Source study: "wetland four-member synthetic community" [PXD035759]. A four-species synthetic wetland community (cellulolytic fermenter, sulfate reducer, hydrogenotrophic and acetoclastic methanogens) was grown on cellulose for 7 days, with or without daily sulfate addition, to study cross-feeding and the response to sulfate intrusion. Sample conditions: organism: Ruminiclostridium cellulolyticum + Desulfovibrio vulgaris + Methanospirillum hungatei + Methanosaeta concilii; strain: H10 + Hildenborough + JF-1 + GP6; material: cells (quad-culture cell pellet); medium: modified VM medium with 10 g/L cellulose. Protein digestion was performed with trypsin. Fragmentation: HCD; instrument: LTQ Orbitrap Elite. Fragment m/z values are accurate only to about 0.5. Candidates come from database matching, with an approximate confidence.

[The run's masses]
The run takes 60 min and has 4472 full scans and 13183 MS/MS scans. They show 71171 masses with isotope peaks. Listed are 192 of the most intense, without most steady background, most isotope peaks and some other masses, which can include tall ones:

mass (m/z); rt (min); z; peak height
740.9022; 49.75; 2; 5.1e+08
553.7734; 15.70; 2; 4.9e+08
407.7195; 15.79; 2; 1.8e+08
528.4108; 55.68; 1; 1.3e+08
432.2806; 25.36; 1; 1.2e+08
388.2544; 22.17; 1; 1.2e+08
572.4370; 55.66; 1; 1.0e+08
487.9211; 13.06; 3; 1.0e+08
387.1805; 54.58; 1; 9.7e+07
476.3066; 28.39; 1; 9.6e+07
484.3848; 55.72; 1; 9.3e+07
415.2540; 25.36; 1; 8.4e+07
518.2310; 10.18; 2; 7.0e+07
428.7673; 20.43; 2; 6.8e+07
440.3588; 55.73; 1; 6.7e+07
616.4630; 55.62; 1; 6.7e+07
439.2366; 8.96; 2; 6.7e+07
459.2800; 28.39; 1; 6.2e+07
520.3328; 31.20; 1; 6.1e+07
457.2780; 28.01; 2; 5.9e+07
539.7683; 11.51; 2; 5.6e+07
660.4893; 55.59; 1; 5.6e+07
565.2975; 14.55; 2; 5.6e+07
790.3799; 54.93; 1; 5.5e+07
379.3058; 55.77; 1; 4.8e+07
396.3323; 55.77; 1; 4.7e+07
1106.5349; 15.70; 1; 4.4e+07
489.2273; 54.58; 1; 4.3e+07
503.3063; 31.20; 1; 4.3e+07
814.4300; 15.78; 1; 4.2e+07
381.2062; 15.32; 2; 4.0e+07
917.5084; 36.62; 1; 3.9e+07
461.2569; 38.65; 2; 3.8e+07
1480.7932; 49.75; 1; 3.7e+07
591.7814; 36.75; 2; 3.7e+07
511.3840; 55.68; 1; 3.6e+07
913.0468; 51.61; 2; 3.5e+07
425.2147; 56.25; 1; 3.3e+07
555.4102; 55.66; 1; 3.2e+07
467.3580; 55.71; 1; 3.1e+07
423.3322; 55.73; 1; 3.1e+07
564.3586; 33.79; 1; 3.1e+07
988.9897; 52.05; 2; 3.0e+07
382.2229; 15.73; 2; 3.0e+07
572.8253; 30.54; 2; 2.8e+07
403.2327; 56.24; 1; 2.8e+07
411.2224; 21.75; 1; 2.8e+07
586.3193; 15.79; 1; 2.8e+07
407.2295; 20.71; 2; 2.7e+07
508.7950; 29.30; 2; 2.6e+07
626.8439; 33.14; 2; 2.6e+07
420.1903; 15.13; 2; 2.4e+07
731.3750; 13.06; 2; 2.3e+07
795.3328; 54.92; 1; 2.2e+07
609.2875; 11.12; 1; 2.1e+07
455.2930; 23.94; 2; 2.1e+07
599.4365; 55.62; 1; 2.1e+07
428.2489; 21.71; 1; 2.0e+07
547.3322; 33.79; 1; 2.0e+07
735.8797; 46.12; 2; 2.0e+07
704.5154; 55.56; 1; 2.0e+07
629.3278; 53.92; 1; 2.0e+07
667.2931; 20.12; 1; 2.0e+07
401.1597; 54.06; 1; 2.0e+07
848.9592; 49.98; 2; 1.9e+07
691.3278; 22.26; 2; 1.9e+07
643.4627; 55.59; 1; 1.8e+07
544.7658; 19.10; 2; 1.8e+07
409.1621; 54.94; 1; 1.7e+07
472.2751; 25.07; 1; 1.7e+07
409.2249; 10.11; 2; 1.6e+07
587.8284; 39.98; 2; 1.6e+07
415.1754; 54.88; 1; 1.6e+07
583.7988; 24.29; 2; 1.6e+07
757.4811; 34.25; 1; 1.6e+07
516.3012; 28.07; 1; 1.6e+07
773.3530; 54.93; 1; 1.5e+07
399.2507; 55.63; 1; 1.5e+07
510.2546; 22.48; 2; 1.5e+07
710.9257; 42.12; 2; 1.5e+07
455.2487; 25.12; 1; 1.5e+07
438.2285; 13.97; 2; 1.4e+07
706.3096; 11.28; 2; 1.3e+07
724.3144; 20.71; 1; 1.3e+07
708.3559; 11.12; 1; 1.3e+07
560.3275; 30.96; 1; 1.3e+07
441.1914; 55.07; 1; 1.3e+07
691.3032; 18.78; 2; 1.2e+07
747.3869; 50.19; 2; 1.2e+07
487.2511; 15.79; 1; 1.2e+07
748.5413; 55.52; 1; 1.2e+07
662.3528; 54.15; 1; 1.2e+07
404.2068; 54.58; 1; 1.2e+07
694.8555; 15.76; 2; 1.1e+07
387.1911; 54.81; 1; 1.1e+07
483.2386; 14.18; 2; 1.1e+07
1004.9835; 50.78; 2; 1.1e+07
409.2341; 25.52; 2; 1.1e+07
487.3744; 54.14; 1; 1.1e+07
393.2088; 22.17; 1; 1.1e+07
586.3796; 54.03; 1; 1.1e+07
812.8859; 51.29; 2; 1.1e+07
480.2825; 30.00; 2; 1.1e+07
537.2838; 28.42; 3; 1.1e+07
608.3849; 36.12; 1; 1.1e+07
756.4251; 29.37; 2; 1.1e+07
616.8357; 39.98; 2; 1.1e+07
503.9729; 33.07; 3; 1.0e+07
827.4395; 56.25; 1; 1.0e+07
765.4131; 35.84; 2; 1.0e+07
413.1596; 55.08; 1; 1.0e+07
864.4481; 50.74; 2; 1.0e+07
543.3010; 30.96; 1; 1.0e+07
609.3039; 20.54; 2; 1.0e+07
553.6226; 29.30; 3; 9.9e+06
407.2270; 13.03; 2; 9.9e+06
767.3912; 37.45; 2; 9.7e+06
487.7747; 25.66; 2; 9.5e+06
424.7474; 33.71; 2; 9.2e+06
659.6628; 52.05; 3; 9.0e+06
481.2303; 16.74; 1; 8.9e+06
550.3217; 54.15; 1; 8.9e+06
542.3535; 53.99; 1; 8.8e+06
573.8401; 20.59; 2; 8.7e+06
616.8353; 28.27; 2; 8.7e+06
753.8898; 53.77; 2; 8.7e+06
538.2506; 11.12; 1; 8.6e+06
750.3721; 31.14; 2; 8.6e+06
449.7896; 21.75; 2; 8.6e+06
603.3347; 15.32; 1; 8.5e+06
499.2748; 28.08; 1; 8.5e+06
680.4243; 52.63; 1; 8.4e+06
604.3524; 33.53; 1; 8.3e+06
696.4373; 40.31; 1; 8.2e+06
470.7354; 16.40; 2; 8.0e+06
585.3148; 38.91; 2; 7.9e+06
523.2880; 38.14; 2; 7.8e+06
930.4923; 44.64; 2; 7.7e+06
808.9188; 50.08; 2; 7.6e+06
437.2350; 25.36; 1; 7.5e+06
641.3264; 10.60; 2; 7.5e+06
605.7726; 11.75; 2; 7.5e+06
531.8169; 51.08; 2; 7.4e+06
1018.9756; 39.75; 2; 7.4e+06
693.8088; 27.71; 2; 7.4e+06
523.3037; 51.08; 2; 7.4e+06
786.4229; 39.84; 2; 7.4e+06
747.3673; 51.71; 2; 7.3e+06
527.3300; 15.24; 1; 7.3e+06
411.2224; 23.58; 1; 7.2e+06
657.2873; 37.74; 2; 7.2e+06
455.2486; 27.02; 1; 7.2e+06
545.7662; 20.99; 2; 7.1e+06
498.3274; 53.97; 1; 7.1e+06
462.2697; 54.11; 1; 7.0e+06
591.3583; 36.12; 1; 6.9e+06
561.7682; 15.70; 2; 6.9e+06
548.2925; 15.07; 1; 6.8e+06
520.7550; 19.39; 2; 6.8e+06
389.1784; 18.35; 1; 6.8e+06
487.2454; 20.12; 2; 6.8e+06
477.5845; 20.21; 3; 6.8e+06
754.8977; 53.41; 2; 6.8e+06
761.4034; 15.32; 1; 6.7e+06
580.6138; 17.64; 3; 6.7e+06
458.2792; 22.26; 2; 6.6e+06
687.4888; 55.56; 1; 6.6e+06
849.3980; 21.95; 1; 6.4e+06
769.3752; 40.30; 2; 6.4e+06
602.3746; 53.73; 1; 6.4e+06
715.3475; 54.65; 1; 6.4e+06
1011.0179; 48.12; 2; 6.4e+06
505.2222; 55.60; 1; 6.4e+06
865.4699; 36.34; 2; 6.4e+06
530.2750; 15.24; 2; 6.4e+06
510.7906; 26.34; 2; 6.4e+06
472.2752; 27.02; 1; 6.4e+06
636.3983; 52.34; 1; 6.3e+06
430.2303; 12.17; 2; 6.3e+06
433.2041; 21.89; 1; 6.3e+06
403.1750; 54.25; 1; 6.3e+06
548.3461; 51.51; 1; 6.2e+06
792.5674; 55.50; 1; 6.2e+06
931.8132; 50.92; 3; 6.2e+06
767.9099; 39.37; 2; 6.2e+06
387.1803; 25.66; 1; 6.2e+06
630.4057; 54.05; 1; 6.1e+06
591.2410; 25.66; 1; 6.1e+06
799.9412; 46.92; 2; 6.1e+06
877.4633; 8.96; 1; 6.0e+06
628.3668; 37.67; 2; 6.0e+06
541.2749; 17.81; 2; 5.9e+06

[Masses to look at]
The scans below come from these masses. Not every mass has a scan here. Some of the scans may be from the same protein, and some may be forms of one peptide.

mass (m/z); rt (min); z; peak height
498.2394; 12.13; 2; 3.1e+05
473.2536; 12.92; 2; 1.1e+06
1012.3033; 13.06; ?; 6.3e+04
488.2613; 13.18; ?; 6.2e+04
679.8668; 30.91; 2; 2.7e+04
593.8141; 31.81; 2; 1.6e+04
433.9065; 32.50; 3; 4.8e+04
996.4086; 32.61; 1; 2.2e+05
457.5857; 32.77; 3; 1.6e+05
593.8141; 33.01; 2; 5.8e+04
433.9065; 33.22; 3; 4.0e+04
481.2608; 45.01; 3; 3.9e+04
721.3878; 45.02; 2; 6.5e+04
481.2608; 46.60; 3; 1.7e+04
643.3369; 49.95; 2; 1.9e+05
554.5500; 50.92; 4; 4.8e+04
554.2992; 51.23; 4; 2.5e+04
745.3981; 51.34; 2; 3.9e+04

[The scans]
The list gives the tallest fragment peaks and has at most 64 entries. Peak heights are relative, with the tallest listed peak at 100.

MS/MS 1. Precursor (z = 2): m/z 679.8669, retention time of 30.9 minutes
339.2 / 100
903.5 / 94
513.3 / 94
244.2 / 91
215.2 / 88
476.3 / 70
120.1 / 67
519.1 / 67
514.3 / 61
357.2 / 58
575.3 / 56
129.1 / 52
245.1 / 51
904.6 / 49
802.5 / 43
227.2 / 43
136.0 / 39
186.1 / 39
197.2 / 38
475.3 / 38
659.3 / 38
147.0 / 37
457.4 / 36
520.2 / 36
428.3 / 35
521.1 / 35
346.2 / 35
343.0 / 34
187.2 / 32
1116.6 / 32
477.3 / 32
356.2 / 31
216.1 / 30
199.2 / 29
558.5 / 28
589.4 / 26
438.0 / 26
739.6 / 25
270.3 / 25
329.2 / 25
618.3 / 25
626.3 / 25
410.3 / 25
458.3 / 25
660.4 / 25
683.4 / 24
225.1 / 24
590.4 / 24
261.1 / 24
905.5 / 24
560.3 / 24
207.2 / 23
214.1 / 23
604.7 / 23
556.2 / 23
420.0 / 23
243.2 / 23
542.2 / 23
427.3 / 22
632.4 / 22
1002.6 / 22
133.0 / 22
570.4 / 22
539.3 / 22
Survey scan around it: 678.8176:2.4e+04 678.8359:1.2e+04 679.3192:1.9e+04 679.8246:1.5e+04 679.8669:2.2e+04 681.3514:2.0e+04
Matched peaks:
y1 +K: 147.0
y2 +N: 261.1
y4 +NT: 476.3
y5 +V: 575.3
y7 +NI: 802.5
y8 +T: 903.5
y9 +V: 1002.6
y10 +N: 1116.6
b2 +EI: 243.2
b3 +N: 357.2
y1-H2O: 129.1
b2-H2O: 225.1
b3-H2O: 339.2
b5-H2O: 539.3
a2: 215.2
a3: 329.2
a4: 428.3
y8 iso1: 904.6
Putative peptide: EINVTNIVNTNK
Reliability: 0.99

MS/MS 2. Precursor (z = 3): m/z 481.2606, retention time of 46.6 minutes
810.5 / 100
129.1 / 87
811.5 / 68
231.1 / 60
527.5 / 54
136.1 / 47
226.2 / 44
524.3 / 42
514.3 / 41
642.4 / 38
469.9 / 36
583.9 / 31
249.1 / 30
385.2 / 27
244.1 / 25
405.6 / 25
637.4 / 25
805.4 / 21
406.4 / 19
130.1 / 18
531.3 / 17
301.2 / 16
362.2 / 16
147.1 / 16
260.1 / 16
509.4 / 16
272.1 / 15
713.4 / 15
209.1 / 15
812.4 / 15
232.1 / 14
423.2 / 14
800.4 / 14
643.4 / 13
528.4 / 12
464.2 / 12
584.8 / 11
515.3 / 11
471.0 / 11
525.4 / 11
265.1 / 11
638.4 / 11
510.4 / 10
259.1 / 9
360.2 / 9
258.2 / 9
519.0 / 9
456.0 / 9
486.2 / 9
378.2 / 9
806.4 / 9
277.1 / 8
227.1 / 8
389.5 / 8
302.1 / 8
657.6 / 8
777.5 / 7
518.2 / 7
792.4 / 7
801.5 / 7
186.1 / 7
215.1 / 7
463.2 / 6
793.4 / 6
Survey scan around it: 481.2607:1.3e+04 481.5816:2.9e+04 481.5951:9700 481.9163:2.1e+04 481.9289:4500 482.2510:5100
Matched peaks:
y1 +K: 147.1
y2 +L: 260.1
y3 +Y: 423.2
y4 +T: 524.3
y5 +I: 637.4
y6 +Y: 800.4
b2 +RD: 272.1
b3 +I: 385.2
b4 +E: 514.3
b5 +Q: 642.4
b6 +Y: 805.4
a2: 244.1
a4: 486.2
y1-H2O or a1: 129.1
imm(Y): 136.1
b4 iso1: 515.3
y4 iso1: 525.4
y5 iso1: 638.4
y6 iso1: 801.5
b6 iso1: 806.4
Putative peptide: RDIEQYITYLK
Reliability: 0.99

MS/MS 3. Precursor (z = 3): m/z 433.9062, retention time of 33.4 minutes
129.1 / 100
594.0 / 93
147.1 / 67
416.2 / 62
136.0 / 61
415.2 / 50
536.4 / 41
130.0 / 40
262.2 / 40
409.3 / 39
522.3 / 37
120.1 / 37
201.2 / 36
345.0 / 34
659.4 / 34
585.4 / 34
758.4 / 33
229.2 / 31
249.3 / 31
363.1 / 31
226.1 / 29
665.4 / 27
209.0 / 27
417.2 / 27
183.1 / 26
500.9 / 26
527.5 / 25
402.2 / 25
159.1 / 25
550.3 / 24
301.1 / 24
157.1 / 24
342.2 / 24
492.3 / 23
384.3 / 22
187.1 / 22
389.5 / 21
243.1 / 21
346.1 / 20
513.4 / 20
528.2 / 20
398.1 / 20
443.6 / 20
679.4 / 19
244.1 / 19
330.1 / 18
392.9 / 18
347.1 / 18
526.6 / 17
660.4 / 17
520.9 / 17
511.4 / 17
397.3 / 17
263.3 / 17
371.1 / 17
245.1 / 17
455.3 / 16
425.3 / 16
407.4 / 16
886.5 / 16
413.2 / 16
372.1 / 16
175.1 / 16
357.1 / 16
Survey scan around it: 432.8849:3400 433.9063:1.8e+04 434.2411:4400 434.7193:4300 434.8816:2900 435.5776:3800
Matched peaks:
y1 +K: 147.1
y2 +D: 262.2
y3 +F: 409.3
y4 +I: 522.3
y5 +H: 659.4
y6 +V: 758.4
y7 +K: 886.5
y8(2+) +N: 500.9
y9(2+) +A: 536.4
y10(2+) +D: 594.0
b2 +ID: 229.2
y1-H2O: 129.1
a2: 201.2
imm(F): 120.1
y5 iso1: 660.4
Putative peptide: IDANKVHIFDK
Reliability: 0.99

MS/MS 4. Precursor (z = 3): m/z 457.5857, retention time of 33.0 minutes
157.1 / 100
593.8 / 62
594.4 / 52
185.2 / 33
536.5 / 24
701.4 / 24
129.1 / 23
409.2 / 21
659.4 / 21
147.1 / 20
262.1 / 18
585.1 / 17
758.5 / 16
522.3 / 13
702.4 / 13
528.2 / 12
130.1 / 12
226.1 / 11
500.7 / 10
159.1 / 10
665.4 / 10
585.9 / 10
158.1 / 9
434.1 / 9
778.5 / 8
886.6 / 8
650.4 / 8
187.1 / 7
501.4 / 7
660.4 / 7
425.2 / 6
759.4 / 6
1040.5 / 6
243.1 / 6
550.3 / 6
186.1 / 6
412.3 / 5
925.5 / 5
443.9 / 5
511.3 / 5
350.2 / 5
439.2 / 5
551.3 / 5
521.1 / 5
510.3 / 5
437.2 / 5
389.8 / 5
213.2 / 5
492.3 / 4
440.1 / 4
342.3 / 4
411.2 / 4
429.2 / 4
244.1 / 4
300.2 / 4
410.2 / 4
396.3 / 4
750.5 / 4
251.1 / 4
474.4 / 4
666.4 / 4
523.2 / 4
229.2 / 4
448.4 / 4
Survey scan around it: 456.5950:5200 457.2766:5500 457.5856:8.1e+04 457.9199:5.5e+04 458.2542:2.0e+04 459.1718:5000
Compared with scan 3, this peptide measures about 71.04 Da heavier. The peaks in common include scan 3's y3, y4, y5, y6, y7, y8(2+), y9(2+) and y10(2+). Shifted by that mass: that scan's b2 to 300.2 (b3 here).
Matched peaks:
y1 +K: 147.1
y2 +D: 262.1
y3 +F: 409.2
y4 +I: 522.3
y5 +H: 659.4
y6 +V: 758.5
y7 +K: 886.6
y7(2+): 443.9
y8(2+) +N: 500.7
y9(2+) +A: 536.5
y10(2+) +D: 593.8
y11(2+) +I: 650.4
y11(3+): 434.1
b2 +AI: 185.2
b3 +D: 300.2
b8(2+): 425.2
y1-H2O: 129.1
a2: 157.1
y3 iso1: 410.2
y4 iso1: 523.2
y5 iso1: 660.4
y6 iso1: 759.4
Putative peptide: AIDANKVHIFDK
Reliability: 0.99

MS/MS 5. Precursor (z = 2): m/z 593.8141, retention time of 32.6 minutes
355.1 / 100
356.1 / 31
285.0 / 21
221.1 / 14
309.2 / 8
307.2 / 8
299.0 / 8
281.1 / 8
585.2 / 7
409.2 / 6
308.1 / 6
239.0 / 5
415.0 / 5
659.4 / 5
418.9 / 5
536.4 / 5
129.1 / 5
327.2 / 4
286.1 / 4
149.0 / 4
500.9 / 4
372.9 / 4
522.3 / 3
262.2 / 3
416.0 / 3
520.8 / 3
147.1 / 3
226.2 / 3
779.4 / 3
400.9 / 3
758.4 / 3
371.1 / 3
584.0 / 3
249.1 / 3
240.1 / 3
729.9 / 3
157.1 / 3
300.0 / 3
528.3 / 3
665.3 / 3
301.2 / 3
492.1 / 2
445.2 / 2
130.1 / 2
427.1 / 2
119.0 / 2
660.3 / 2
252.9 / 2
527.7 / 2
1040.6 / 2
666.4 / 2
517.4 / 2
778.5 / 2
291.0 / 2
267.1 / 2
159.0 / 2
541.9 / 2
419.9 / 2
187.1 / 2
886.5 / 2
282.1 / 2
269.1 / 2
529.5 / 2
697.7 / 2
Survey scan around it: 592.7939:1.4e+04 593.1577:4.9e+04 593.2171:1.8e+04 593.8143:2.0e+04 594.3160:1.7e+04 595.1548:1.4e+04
Relative to scan 3, the neutral mass is about 113.08 Da lighter. Recurring here: that scan's y1, y2, y3, y4, y5, y6 and y7.
Matched peaks:
y1 +K: 147.1
y2 +D: 262.2
y3 +F: 409.2
y4 +I: 522.3
y5 +H: 659.4
y6 +V: 758.4
y7 +K: 886.5
b2 +DA: 187.1
b5 +NKV: 528.3
b6 +H: 665.3
b7 +I: 778.5
b9 +FD: 1040.6
y1-H2O: 129.1
a2: 159.0
y5 iso1: 660.3
Putative peptide: DANKVHIFDK
Reliability: 0.90

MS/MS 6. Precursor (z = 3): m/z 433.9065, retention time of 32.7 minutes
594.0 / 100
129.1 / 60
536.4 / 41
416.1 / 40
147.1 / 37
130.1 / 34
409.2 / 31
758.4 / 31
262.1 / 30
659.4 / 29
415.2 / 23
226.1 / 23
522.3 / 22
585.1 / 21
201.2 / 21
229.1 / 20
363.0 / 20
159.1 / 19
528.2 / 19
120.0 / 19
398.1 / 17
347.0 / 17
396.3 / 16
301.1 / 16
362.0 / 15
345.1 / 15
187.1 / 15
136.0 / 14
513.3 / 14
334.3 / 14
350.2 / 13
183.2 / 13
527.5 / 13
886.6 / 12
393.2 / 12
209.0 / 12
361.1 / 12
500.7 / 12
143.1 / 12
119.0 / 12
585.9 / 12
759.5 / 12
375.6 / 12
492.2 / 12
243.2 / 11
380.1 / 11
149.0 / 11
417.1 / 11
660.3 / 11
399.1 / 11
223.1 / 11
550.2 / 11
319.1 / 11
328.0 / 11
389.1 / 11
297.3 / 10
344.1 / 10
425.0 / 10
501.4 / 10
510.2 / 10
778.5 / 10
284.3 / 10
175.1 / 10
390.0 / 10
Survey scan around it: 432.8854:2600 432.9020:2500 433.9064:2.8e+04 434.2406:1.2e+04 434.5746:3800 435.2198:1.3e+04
The same precursor as scan 3. The peaks in common include scan 3's y3, y4, y5, y6, y7, y8(2+), y9(2+) and y10(2+).
Matched peaks:
y1 +K: 147.1
y2 +D: 262.1
y3 +F: 409.2
y4 +I: 522.3
y5 +H: 659.4
y6 +V: 758.4
y7 +K: 886.6
y8(2+) +N: 500.7
y9(2+) +A: 536.4
y10(2+) +D: 594.0
b2 +ID: 229.1
b7: 778.5
y1-H2O: 129.1
a2: 201.2
imm(F): 120.0
y5 iso1: 660.3
y6 iso1: 759.5
Putative peptide: IDANKVHIFDK
Reliability: 0.99

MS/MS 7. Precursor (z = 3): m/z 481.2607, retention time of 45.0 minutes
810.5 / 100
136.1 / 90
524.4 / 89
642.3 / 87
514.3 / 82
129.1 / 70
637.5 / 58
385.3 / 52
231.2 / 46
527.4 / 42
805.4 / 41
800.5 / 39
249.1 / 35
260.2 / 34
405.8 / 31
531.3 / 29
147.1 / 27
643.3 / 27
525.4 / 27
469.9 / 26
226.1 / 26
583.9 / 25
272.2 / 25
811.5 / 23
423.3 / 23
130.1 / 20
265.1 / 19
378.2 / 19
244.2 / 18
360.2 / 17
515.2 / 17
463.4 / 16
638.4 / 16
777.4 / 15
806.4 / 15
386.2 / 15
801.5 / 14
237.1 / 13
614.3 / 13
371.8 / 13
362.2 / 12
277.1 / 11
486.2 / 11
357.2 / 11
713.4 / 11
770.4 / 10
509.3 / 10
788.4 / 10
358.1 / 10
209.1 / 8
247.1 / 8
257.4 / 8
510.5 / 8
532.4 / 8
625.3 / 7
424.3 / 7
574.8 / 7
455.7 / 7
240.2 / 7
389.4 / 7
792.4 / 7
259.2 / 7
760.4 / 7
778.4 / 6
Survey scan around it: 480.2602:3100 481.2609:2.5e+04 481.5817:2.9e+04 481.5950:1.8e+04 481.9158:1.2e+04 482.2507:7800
Same precursor as scan 2, but 2 min earlier. Shared peaks include that scan's b5, b6, y1, y2, y3, y4, y5 and y6.
Matched peaks:
y1 +K: 147.1
y2 +L: 260.2
y3 +Y: 423.3
y4 +T: 524.4
y5 +I: 637.5
y6 +Y: 800.5
b2 +RD: 272.2
b3 +I: 385.3
b4 +E: 514.3
b5 +Q: 642.3
b6 +Y: 805.4
y7-H2O(2+): 455.7
b5-NH3: 625.3
a2: 244.2
a3: 357.2
a1 or y1-H2O: 129.1
imm(Y): 136.1
b3 iso1: 386.2
y3 iso1: 424.3
b4 iso1: 515.2
y4 iso1: 525.4
y5 iso1: 638.4
y6 iso1: 801.5
b6 iso1: 806.4
Putative peptide: RDIEQYITYLK
Reliability: 0.99

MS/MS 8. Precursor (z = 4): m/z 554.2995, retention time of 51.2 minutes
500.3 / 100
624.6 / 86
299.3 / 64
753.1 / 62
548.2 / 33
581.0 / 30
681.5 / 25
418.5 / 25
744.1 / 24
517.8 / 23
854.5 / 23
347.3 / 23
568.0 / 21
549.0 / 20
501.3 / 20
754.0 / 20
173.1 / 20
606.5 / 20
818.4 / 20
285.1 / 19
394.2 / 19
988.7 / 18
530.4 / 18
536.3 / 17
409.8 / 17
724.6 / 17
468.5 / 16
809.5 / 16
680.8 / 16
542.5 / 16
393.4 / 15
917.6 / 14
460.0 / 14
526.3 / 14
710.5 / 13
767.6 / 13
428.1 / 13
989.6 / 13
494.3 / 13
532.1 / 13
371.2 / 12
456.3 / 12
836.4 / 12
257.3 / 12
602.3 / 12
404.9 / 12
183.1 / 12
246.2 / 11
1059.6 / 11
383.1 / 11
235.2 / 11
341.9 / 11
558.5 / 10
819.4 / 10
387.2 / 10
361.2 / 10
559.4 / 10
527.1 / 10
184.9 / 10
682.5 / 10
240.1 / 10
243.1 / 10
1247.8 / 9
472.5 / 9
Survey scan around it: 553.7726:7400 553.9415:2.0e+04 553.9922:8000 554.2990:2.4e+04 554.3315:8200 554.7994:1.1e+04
Matched peaks:
y5: 681.5
y6 +H: 818.4
y7 +V: 917.6
y8 +A: 988.7
y9 +A: 1059.6
y9(2+): 530.4
y10(2+) +T: 581.0
y11 +S: 1247.8
y11(2+): 624.6
y12(2+) +I: 680.8
y13(2+) +S: 724.6
y14(2+) +G: 753.1
y15(2+) +I: 809.5
b3 +ERT: 387.2
b4 +I: 500.3
b5(2+) +P: 299.3
b6 +I: 710.5
b8 +GS: 854.5
b8(2+): 428.1
b8-H2O: 836.4
b7 or b15(2+): 767.6
b4 iso1: 501.3
y5 iso1: 682.5
y6 iso1: 819.4
y8 iso1: 989.6
Putative peptide: ERTIPIGSISTAAVHEYLEK
Reliability: 0.99

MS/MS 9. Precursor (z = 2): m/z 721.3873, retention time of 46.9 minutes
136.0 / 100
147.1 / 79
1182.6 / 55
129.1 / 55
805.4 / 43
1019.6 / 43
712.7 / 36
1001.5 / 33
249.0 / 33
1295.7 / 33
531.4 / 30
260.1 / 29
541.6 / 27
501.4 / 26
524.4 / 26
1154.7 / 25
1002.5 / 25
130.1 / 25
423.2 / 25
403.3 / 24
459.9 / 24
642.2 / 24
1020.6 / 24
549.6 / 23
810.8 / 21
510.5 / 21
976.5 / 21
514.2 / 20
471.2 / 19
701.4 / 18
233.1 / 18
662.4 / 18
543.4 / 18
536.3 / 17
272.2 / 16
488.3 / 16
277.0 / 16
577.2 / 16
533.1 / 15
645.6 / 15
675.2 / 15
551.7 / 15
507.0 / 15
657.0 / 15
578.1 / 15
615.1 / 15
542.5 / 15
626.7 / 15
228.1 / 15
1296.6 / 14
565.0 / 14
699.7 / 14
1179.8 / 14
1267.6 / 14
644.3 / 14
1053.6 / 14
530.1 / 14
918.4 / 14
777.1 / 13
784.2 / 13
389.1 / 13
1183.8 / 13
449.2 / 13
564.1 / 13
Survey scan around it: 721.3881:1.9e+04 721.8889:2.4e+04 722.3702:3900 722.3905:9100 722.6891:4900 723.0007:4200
The same neutral mass as scan 2, at another charge and at about the same time. Recurring here: that scan's b2, b4, b6, y1, y2, y3 and y4.
Matched peaks:
y1 +K: 147.1
y2 +L: 260.1
y3 +Y: 423.2
y4 +T: 524.4
b2 +RD: 272.2
b4 +IE: 514.2
b6 +QY: 805.4
b7 +I: 918.4
b7(2+): 459.9
b8 +T: 1019.6
b8(2+): 510.5
b9 +Y: 1182.6
b10 +L: 1295.7
b8-H2O: 1001.5
a1: 129.1
precursor-H2O(2+): 712.7
imm(Y): 136.0
b8 iso1: 1020.6
b9 iso1: 1183.8
b10 iso1: 1296.6
Putative peptide: RDIEQYITYLK
Reliability: 0.99

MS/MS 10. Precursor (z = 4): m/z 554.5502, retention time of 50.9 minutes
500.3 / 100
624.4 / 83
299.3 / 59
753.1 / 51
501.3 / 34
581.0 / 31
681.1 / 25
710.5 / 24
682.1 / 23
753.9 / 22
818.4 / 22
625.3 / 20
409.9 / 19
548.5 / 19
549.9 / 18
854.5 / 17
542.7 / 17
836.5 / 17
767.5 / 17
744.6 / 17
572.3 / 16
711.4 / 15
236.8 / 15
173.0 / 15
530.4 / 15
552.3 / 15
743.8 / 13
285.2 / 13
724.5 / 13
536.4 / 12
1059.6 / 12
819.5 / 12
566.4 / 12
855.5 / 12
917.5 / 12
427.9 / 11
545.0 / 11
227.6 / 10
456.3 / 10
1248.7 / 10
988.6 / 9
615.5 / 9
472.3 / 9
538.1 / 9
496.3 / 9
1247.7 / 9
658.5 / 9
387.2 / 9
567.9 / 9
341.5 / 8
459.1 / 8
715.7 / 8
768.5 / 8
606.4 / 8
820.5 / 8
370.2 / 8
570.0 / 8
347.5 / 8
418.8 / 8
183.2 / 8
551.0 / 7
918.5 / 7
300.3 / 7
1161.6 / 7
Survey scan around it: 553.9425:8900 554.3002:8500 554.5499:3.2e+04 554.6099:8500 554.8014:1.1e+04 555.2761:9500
Matched peaks:
y4: 552.3
y6 +HE: 818.4
y6(2+): 409.9
y7 +V: 917.5
y8 +A: 988.6
y9 +A: 1059.6
y9(2+): 530.4
y10(2+) +T: 581.0
y11 +S: 1247.7
y11(2+): 624.4
y12(2+) +I: 681.1
y13(2+) +S: 724.5
y14(2+) +G: 753.1
b3 +ERT: 387.2
b4 +I: 500.3
b5(2+) +P: 299.3
b6 +I: 710.5
b8 +GS: 854.5
b8(2+): 427.9
y11-H2O(2+): 615.5
b3-NH3: 370.2
b8-H2O: 836.5
b8-H2O(2+): 418.8
a4: 472.3
b7 or b15(2+): 767.5
precursor-H2O(4+): 549.9
b4 iso1: 501.3
y6 iso1: 819.5
b8 iso1: 855.5
y7 iso1: 918.5
Putative peptide: ERTIPIGSISTAAVHEYLEK with an M+1 precursor
Reliability: 0.99

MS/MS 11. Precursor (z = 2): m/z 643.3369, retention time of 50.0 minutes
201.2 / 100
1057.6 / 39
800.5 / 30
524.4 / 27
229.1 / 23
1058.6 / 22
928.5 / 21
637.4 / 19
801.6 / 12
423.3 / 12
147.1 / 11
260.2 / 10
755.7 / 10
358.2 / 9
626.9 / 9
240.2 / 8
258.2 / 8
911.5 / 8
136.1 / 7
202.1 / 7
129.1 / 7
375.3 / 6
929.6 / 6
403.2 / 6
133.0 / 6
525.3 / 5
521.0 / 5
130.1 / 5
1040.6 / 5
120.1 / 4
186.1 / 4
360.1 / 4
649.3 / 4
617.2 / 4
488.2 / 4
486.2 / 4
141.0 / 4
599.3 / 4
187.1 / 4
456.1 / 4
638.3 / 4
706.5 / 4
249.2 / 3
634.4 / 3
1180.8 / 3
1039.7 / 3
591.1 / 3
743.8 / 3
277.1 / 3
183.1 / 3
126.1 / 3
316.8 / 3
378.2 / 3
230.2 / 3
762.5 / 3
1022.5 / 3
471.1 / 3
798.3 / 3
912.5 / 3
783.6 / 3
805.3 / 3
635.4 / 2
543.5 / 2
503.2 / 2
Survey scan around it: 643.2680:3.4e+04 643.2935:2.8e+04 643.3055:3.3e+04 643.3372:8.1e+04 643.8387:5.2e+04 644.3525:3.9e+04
Relative to scan 2, this peptide measures about 156.10 Da lighter. The peaks in common include scan 2's y1, y2, y3, y4, y5 and y6. Shifted by that mass: scan 2's b3 to 229.1 (b2 here), b4 to 358.2 (b3 here), b5 to 486.2 (b4 here), b6 to 649.3 (b5 here).
Matched peaks:
y1 +K: 147.1
y2 +L: 260.2
y3 +Y: 423.3
y4 +T: 524.4
y5 +I: 637.4
y6 +Y: 800.5
y7 +Q: 928.5
y8 +E: 1057.6
b2 +DI: 229.1
b3 +E: 358.2
b4 +Q: 486.2
b5 +Y: 649.3
b6 +I: 762.5
y1-H2O: 129.1
y7-NH3: 911.5
y8-NH3: 1040.6
a2: 201.2
precursor-H2O(2+): 634.4
imm(Y): 136.1
y4 iso1: 525.3
y5 iso1: 638.3
y6 iso1: 801.6
y7-NH3 iso1: 912.5
y7 iso1: 929.6
y8 iso1: 1058.6
Putative peptide: DIEQYITYLK
Reliability: 0.99

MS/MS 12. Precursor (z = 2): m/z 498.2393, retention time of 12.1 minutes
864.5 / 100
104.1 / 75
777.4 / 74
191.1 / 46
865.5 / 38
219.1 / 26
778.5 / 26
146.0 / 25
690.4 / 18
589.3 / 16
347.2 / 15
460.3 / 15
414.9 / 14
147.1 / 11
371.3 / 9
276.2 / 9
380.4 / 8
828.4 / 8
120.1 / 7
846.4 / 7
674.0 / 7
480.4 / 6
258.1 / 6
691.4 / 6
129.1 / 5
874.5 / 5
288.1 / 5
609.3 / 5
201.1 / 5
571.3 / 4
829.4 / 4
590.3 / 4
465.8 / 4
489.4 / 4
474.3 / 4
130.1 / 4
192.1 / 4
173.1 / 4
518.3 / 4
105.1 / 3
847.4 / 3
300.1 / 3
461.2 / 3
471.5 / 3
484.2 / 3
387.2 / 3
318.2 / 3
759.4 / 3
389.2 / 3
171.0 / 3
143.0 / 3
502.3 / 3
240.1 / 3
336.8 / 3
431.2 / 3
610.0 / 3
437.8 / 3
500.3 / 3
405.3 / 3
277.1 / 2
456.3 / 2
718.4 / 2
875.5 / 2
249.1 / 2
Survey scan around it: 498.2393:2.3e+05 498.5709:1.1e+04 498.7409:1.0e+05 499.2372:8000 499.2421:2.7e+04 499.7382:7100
Matched peaks:
y2 +EK: 276.2
y3 +A: 347.2
y4 +L: 460.3
y5 +E: 589.3
y6 +T: 690.4
y7 +S: 777.4
y8 +S: 864.5
b2 +MS: 219.1
y1-H2O: 129.1
y5-H2O: 571.3
y7-H2O: 759.4
y7-H2O(2+): 380.4
y8-H2O: 846.4
b2-H2O: 201.1
b3-H2O: 288.1
b5-H2O: 518.3
a2: 191.1
y4 iso1: 461.2
y5 iso1: 590.3
y6 iso1: 691.4
y7 iso1: 778.5
y8 iso1: 865.5
Putative peptide: MSSTELAEK
Reliability: 0.99

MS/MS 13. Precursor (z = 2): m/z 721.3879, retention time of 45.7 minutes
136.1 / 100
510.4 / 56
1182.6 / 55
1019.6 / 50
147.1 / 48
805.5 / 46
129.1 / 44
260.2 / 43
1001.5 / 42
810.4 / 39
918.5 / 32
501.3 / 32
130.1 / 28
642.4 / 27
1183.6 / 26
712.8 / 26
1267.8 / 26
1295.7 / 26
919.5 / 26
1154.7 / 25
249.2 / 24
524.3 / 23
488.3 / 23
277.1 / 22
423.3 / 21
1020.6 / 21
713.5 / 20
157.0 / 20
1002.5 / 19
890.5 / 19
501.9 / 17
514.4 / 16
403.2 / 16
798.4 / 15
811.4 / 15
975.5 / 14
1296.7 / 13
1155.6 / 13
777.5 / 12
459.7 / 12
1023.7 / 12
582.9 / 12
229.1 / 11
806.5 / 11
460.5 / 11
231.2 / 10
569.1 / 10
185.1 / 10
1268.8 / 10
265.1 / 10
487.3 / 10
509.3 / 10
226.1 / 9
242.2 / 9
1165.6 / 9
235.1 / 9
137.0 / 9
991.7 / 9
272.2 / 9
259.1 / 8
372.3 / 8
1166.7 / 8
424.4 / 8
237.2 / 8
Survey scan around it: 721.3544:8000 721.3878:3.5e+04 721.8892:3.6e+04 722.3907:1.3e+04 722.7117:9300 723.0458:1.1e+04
Same neutral mass as scan 7, at another charge. The peaks in common include scan 7's b2, b4, b5, b6, y1, y2, y3 and y4.
Matched peaks:
y1 +K: 147.1
y2 +L: 260.2
y3 +Y: 423.3
y4 +T: 524.3
b2 +RD: 272.2
b4 +IE: 514.4
b5 +Q: 642.4
b6 +Y: 805.5
b6(2+): 403.2
b7 +I: 918.5
b8 +T: 1019.6
b8(2+): 510.4
b9 +Y: 1182.6
b10 +L: 1295.7
y2-H2O: 242.2
b8-H2O: 1001.5
b9-NH3: 1165.6
a7: 890.5
a1 or y1-H2O: 129.1
y10-H2O or a10: 1267.8
imm(Y): 136.1
y3 iso1: 424.4
b6 iso1: 806.5
b8 iso1: 1020.6
b9-NH3 iso1: 1166.7
b9 iso1: 1183.6
b10 iso1: 1296.7
Putative peptide: RDIEQYITYLK
Reliability: 0.99

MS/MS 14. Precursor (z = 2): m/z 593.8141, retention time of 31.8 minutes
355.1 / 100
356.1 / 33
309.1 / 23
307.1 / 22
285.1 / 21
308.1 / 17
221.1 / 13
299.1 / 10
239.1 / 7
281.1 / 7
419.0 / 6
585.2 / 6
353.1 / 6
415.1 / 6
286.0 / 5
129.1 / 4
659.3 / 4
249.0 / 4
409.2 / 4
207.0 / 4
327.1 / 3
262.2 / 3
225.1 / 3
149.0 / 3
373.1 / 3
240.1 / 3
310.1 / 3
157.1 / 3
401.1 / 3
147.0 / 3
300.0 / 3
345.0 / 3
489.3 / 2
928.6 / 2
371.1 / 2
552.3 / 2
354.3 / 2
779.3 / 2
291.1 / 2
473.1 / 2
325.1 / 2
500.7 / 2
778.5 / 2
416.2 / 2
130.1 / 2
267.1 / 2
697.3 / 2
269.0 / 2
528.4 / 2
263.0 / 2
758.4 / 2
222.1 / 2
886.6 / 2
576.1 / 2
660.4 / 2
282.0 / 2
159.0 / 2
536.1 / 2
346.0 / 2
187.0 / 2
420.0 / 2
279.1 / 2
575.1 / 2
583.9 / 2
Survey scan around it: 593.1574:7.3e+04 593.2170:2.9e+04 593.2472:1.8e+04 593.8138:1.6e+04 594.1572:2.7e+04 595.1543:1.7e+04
The same precursor as scan 5. The peaks in common include that scan's b5, b7, y1, y2, y3, y5 and y6.
Matched peaks:
y1 +K: 147.0
y2 +D: 262.2
y3 +F: 409.2
y5 +HI: 659.3
y6 +V: 758.4
b5: 528.4
b7 +HI: 778.5
y1-H2O: 129.1
y5 iso1: 660.4
Putative peptide: DANKVHIFDK
Reliability: 0.90

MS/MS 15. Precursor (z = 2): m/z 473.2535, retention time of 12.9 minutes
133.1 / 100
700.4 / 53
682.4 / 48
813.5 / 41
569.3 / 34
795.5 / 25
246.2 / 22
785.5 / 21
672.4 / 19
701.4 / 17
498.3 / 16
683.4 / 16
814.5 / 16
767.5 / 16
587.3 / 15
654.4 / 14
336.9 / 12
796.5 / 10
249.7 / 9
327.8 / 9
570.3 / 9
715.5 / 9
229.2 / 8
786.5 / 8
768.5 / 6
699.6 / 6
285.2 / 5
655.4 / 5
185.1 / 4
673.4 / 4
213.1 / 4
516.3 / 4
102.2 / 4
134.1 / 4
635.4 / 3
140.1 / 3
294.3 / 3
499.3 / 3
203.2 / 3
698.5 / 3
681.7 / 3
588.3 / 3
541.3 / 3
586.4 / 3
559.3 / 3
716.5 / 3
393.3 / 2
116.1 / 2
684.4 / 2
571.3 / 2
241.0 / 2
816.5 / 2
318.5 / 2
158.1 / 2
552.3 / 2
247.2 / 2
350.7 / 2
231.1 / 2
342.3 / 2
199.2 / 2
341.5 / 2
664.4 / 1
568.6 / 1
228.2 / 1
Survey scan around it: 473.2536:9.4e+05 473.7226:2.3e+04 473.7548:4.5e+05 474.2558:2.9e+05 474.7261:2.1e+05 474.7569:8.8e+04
Matched peaks:
y1 +N: 133.1
y2 +I: 246.2
y5 +RAI: 586.4
y6 +E: 715.5
y7 +T: 816.5
b2 +ET: 231.1
b4 +ER: 516.3
b5 +A: 587.3
b6 +I: 700.4
b7 +I: 813.5
y1-NH3: 116.1
y2-H2O: 228.2
y2-NH3: 229.2
y6-NH3: 698.5
b2-H2O: 213.1
b4-H2O: 498.3
b5-H2O: 569.3
b6-H2O: 682.4
b7-H2O: 795.5
a1: 102.2
a2: 203.2
a5: 559.3
a6: 672.4
a7: 785.5
b5 iso1: 588.3
b6 iso1: 701.4
y6 iso1: 716.5
b7 iso1: 814.5
Putative peptide: ETERAIIN
Reliability: 0.99

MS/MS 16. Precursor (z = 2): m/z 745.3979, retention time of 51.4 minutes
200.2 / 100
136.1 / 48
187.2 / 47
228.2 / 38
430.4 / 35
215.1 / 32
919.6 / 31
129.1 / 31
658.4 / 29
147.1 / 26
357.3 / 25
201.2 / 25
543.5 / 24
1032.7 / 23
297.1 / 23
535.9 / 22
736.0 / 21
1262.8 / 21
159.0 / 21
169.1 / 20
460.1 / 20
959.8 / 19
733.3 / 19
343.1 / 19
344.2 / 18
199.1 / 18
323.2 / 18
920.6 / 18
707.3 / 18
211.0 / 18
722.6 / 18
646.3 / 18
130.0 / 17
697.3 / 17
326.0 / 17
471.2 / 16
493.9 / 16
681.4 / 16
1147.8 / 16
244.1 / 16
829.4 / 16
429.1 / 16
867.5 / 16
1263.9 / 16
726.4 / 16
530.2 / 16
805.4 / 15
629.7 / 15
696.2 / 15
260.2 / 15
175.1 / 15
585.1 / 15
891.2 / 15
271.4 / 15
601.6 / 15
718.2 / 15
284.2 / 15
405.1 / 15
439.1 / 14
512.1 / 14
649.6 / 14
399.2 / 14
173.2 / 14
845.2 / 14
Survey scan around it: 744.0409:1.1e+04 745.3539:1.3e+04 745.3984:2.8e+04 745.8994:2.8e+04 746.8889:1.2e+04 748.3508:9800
Matched peaks:
y1 +K: 147.1
y2 +I: 260.2
y4 +GL: 430.4
y5 +L: 543.5
y6 +D: 658.4
y8 +NF: 919.6
y9 +I: 1032.7
y10 +D: 1147.8
y11 +D: 1262.8
b2 +NL: 228.2
b3 +D: 343.1
y1-H2O: 129.1
a2: 200.2
y8 iso1: 920.6
y11 iso1: 1263.9
Putative peptide: NLDDINFDLGLIK
Reliability: 0.99

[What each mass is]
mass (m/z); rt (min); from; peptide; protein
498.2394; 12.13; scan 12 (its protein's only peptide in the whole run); MSSTELAEK; Transcriptional regulator, XRE family (B8I1S0) (rests on one peptide)
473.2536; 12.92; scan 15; ETERAIIN; ABC transporter related (B8I8A3)
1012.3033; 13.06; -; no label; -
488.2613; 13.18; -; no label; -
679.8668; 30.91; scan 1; EINVTNIVNTNK; xerC
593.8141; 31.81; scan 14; DANKVHIFDK; ABC transporter related (B8I8A3)
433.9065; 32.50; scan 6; IDANKVHIFDK; ABC transporter related (B8I8A3)
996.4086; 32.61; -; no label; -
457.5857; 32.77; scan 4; AIDANKVHIFDK; ABC transporter related (B8I8A3)
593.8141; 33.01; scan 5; DANKVHIFDK; ABC transporter related (B8I8A3)
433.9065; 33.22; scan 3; IDANKVHIFDK; ABC transporter related (B8I8A3)
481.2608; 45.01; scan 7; RDIEQYITYLK; xerC
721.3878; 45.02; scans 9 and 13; RDIEQYITYLK; xerC
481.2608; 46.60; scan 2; RDIEQYITYLK; xerC
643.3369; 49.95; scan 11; DIEQYITYLK; xerC
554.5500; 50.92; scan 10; ERTIPIGSISTAAVHEYLEK with an M+1 precursor; xerC
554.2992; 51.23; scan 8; ERTIPIGSISTAAVHEYLEK; xerC
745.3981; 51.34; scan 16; NLDDINFDLGLIK; xerC

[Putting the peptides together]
- Scans 1, 2, 7, 8, 9, 10, 11, 13 and 16: 5 peptides of Tyrosine recombinase XerC (xerC, B8I2V9). These scans cover residues 28-50, 154-166 and 173-192 of its 294 residues.
- Scans 3, 4, 5, 6, 14 and 15: 4 peptides of ABC transporter related (Ccel_2909, B8I8A3). These scans cover residues 353-372 of its 372 residues.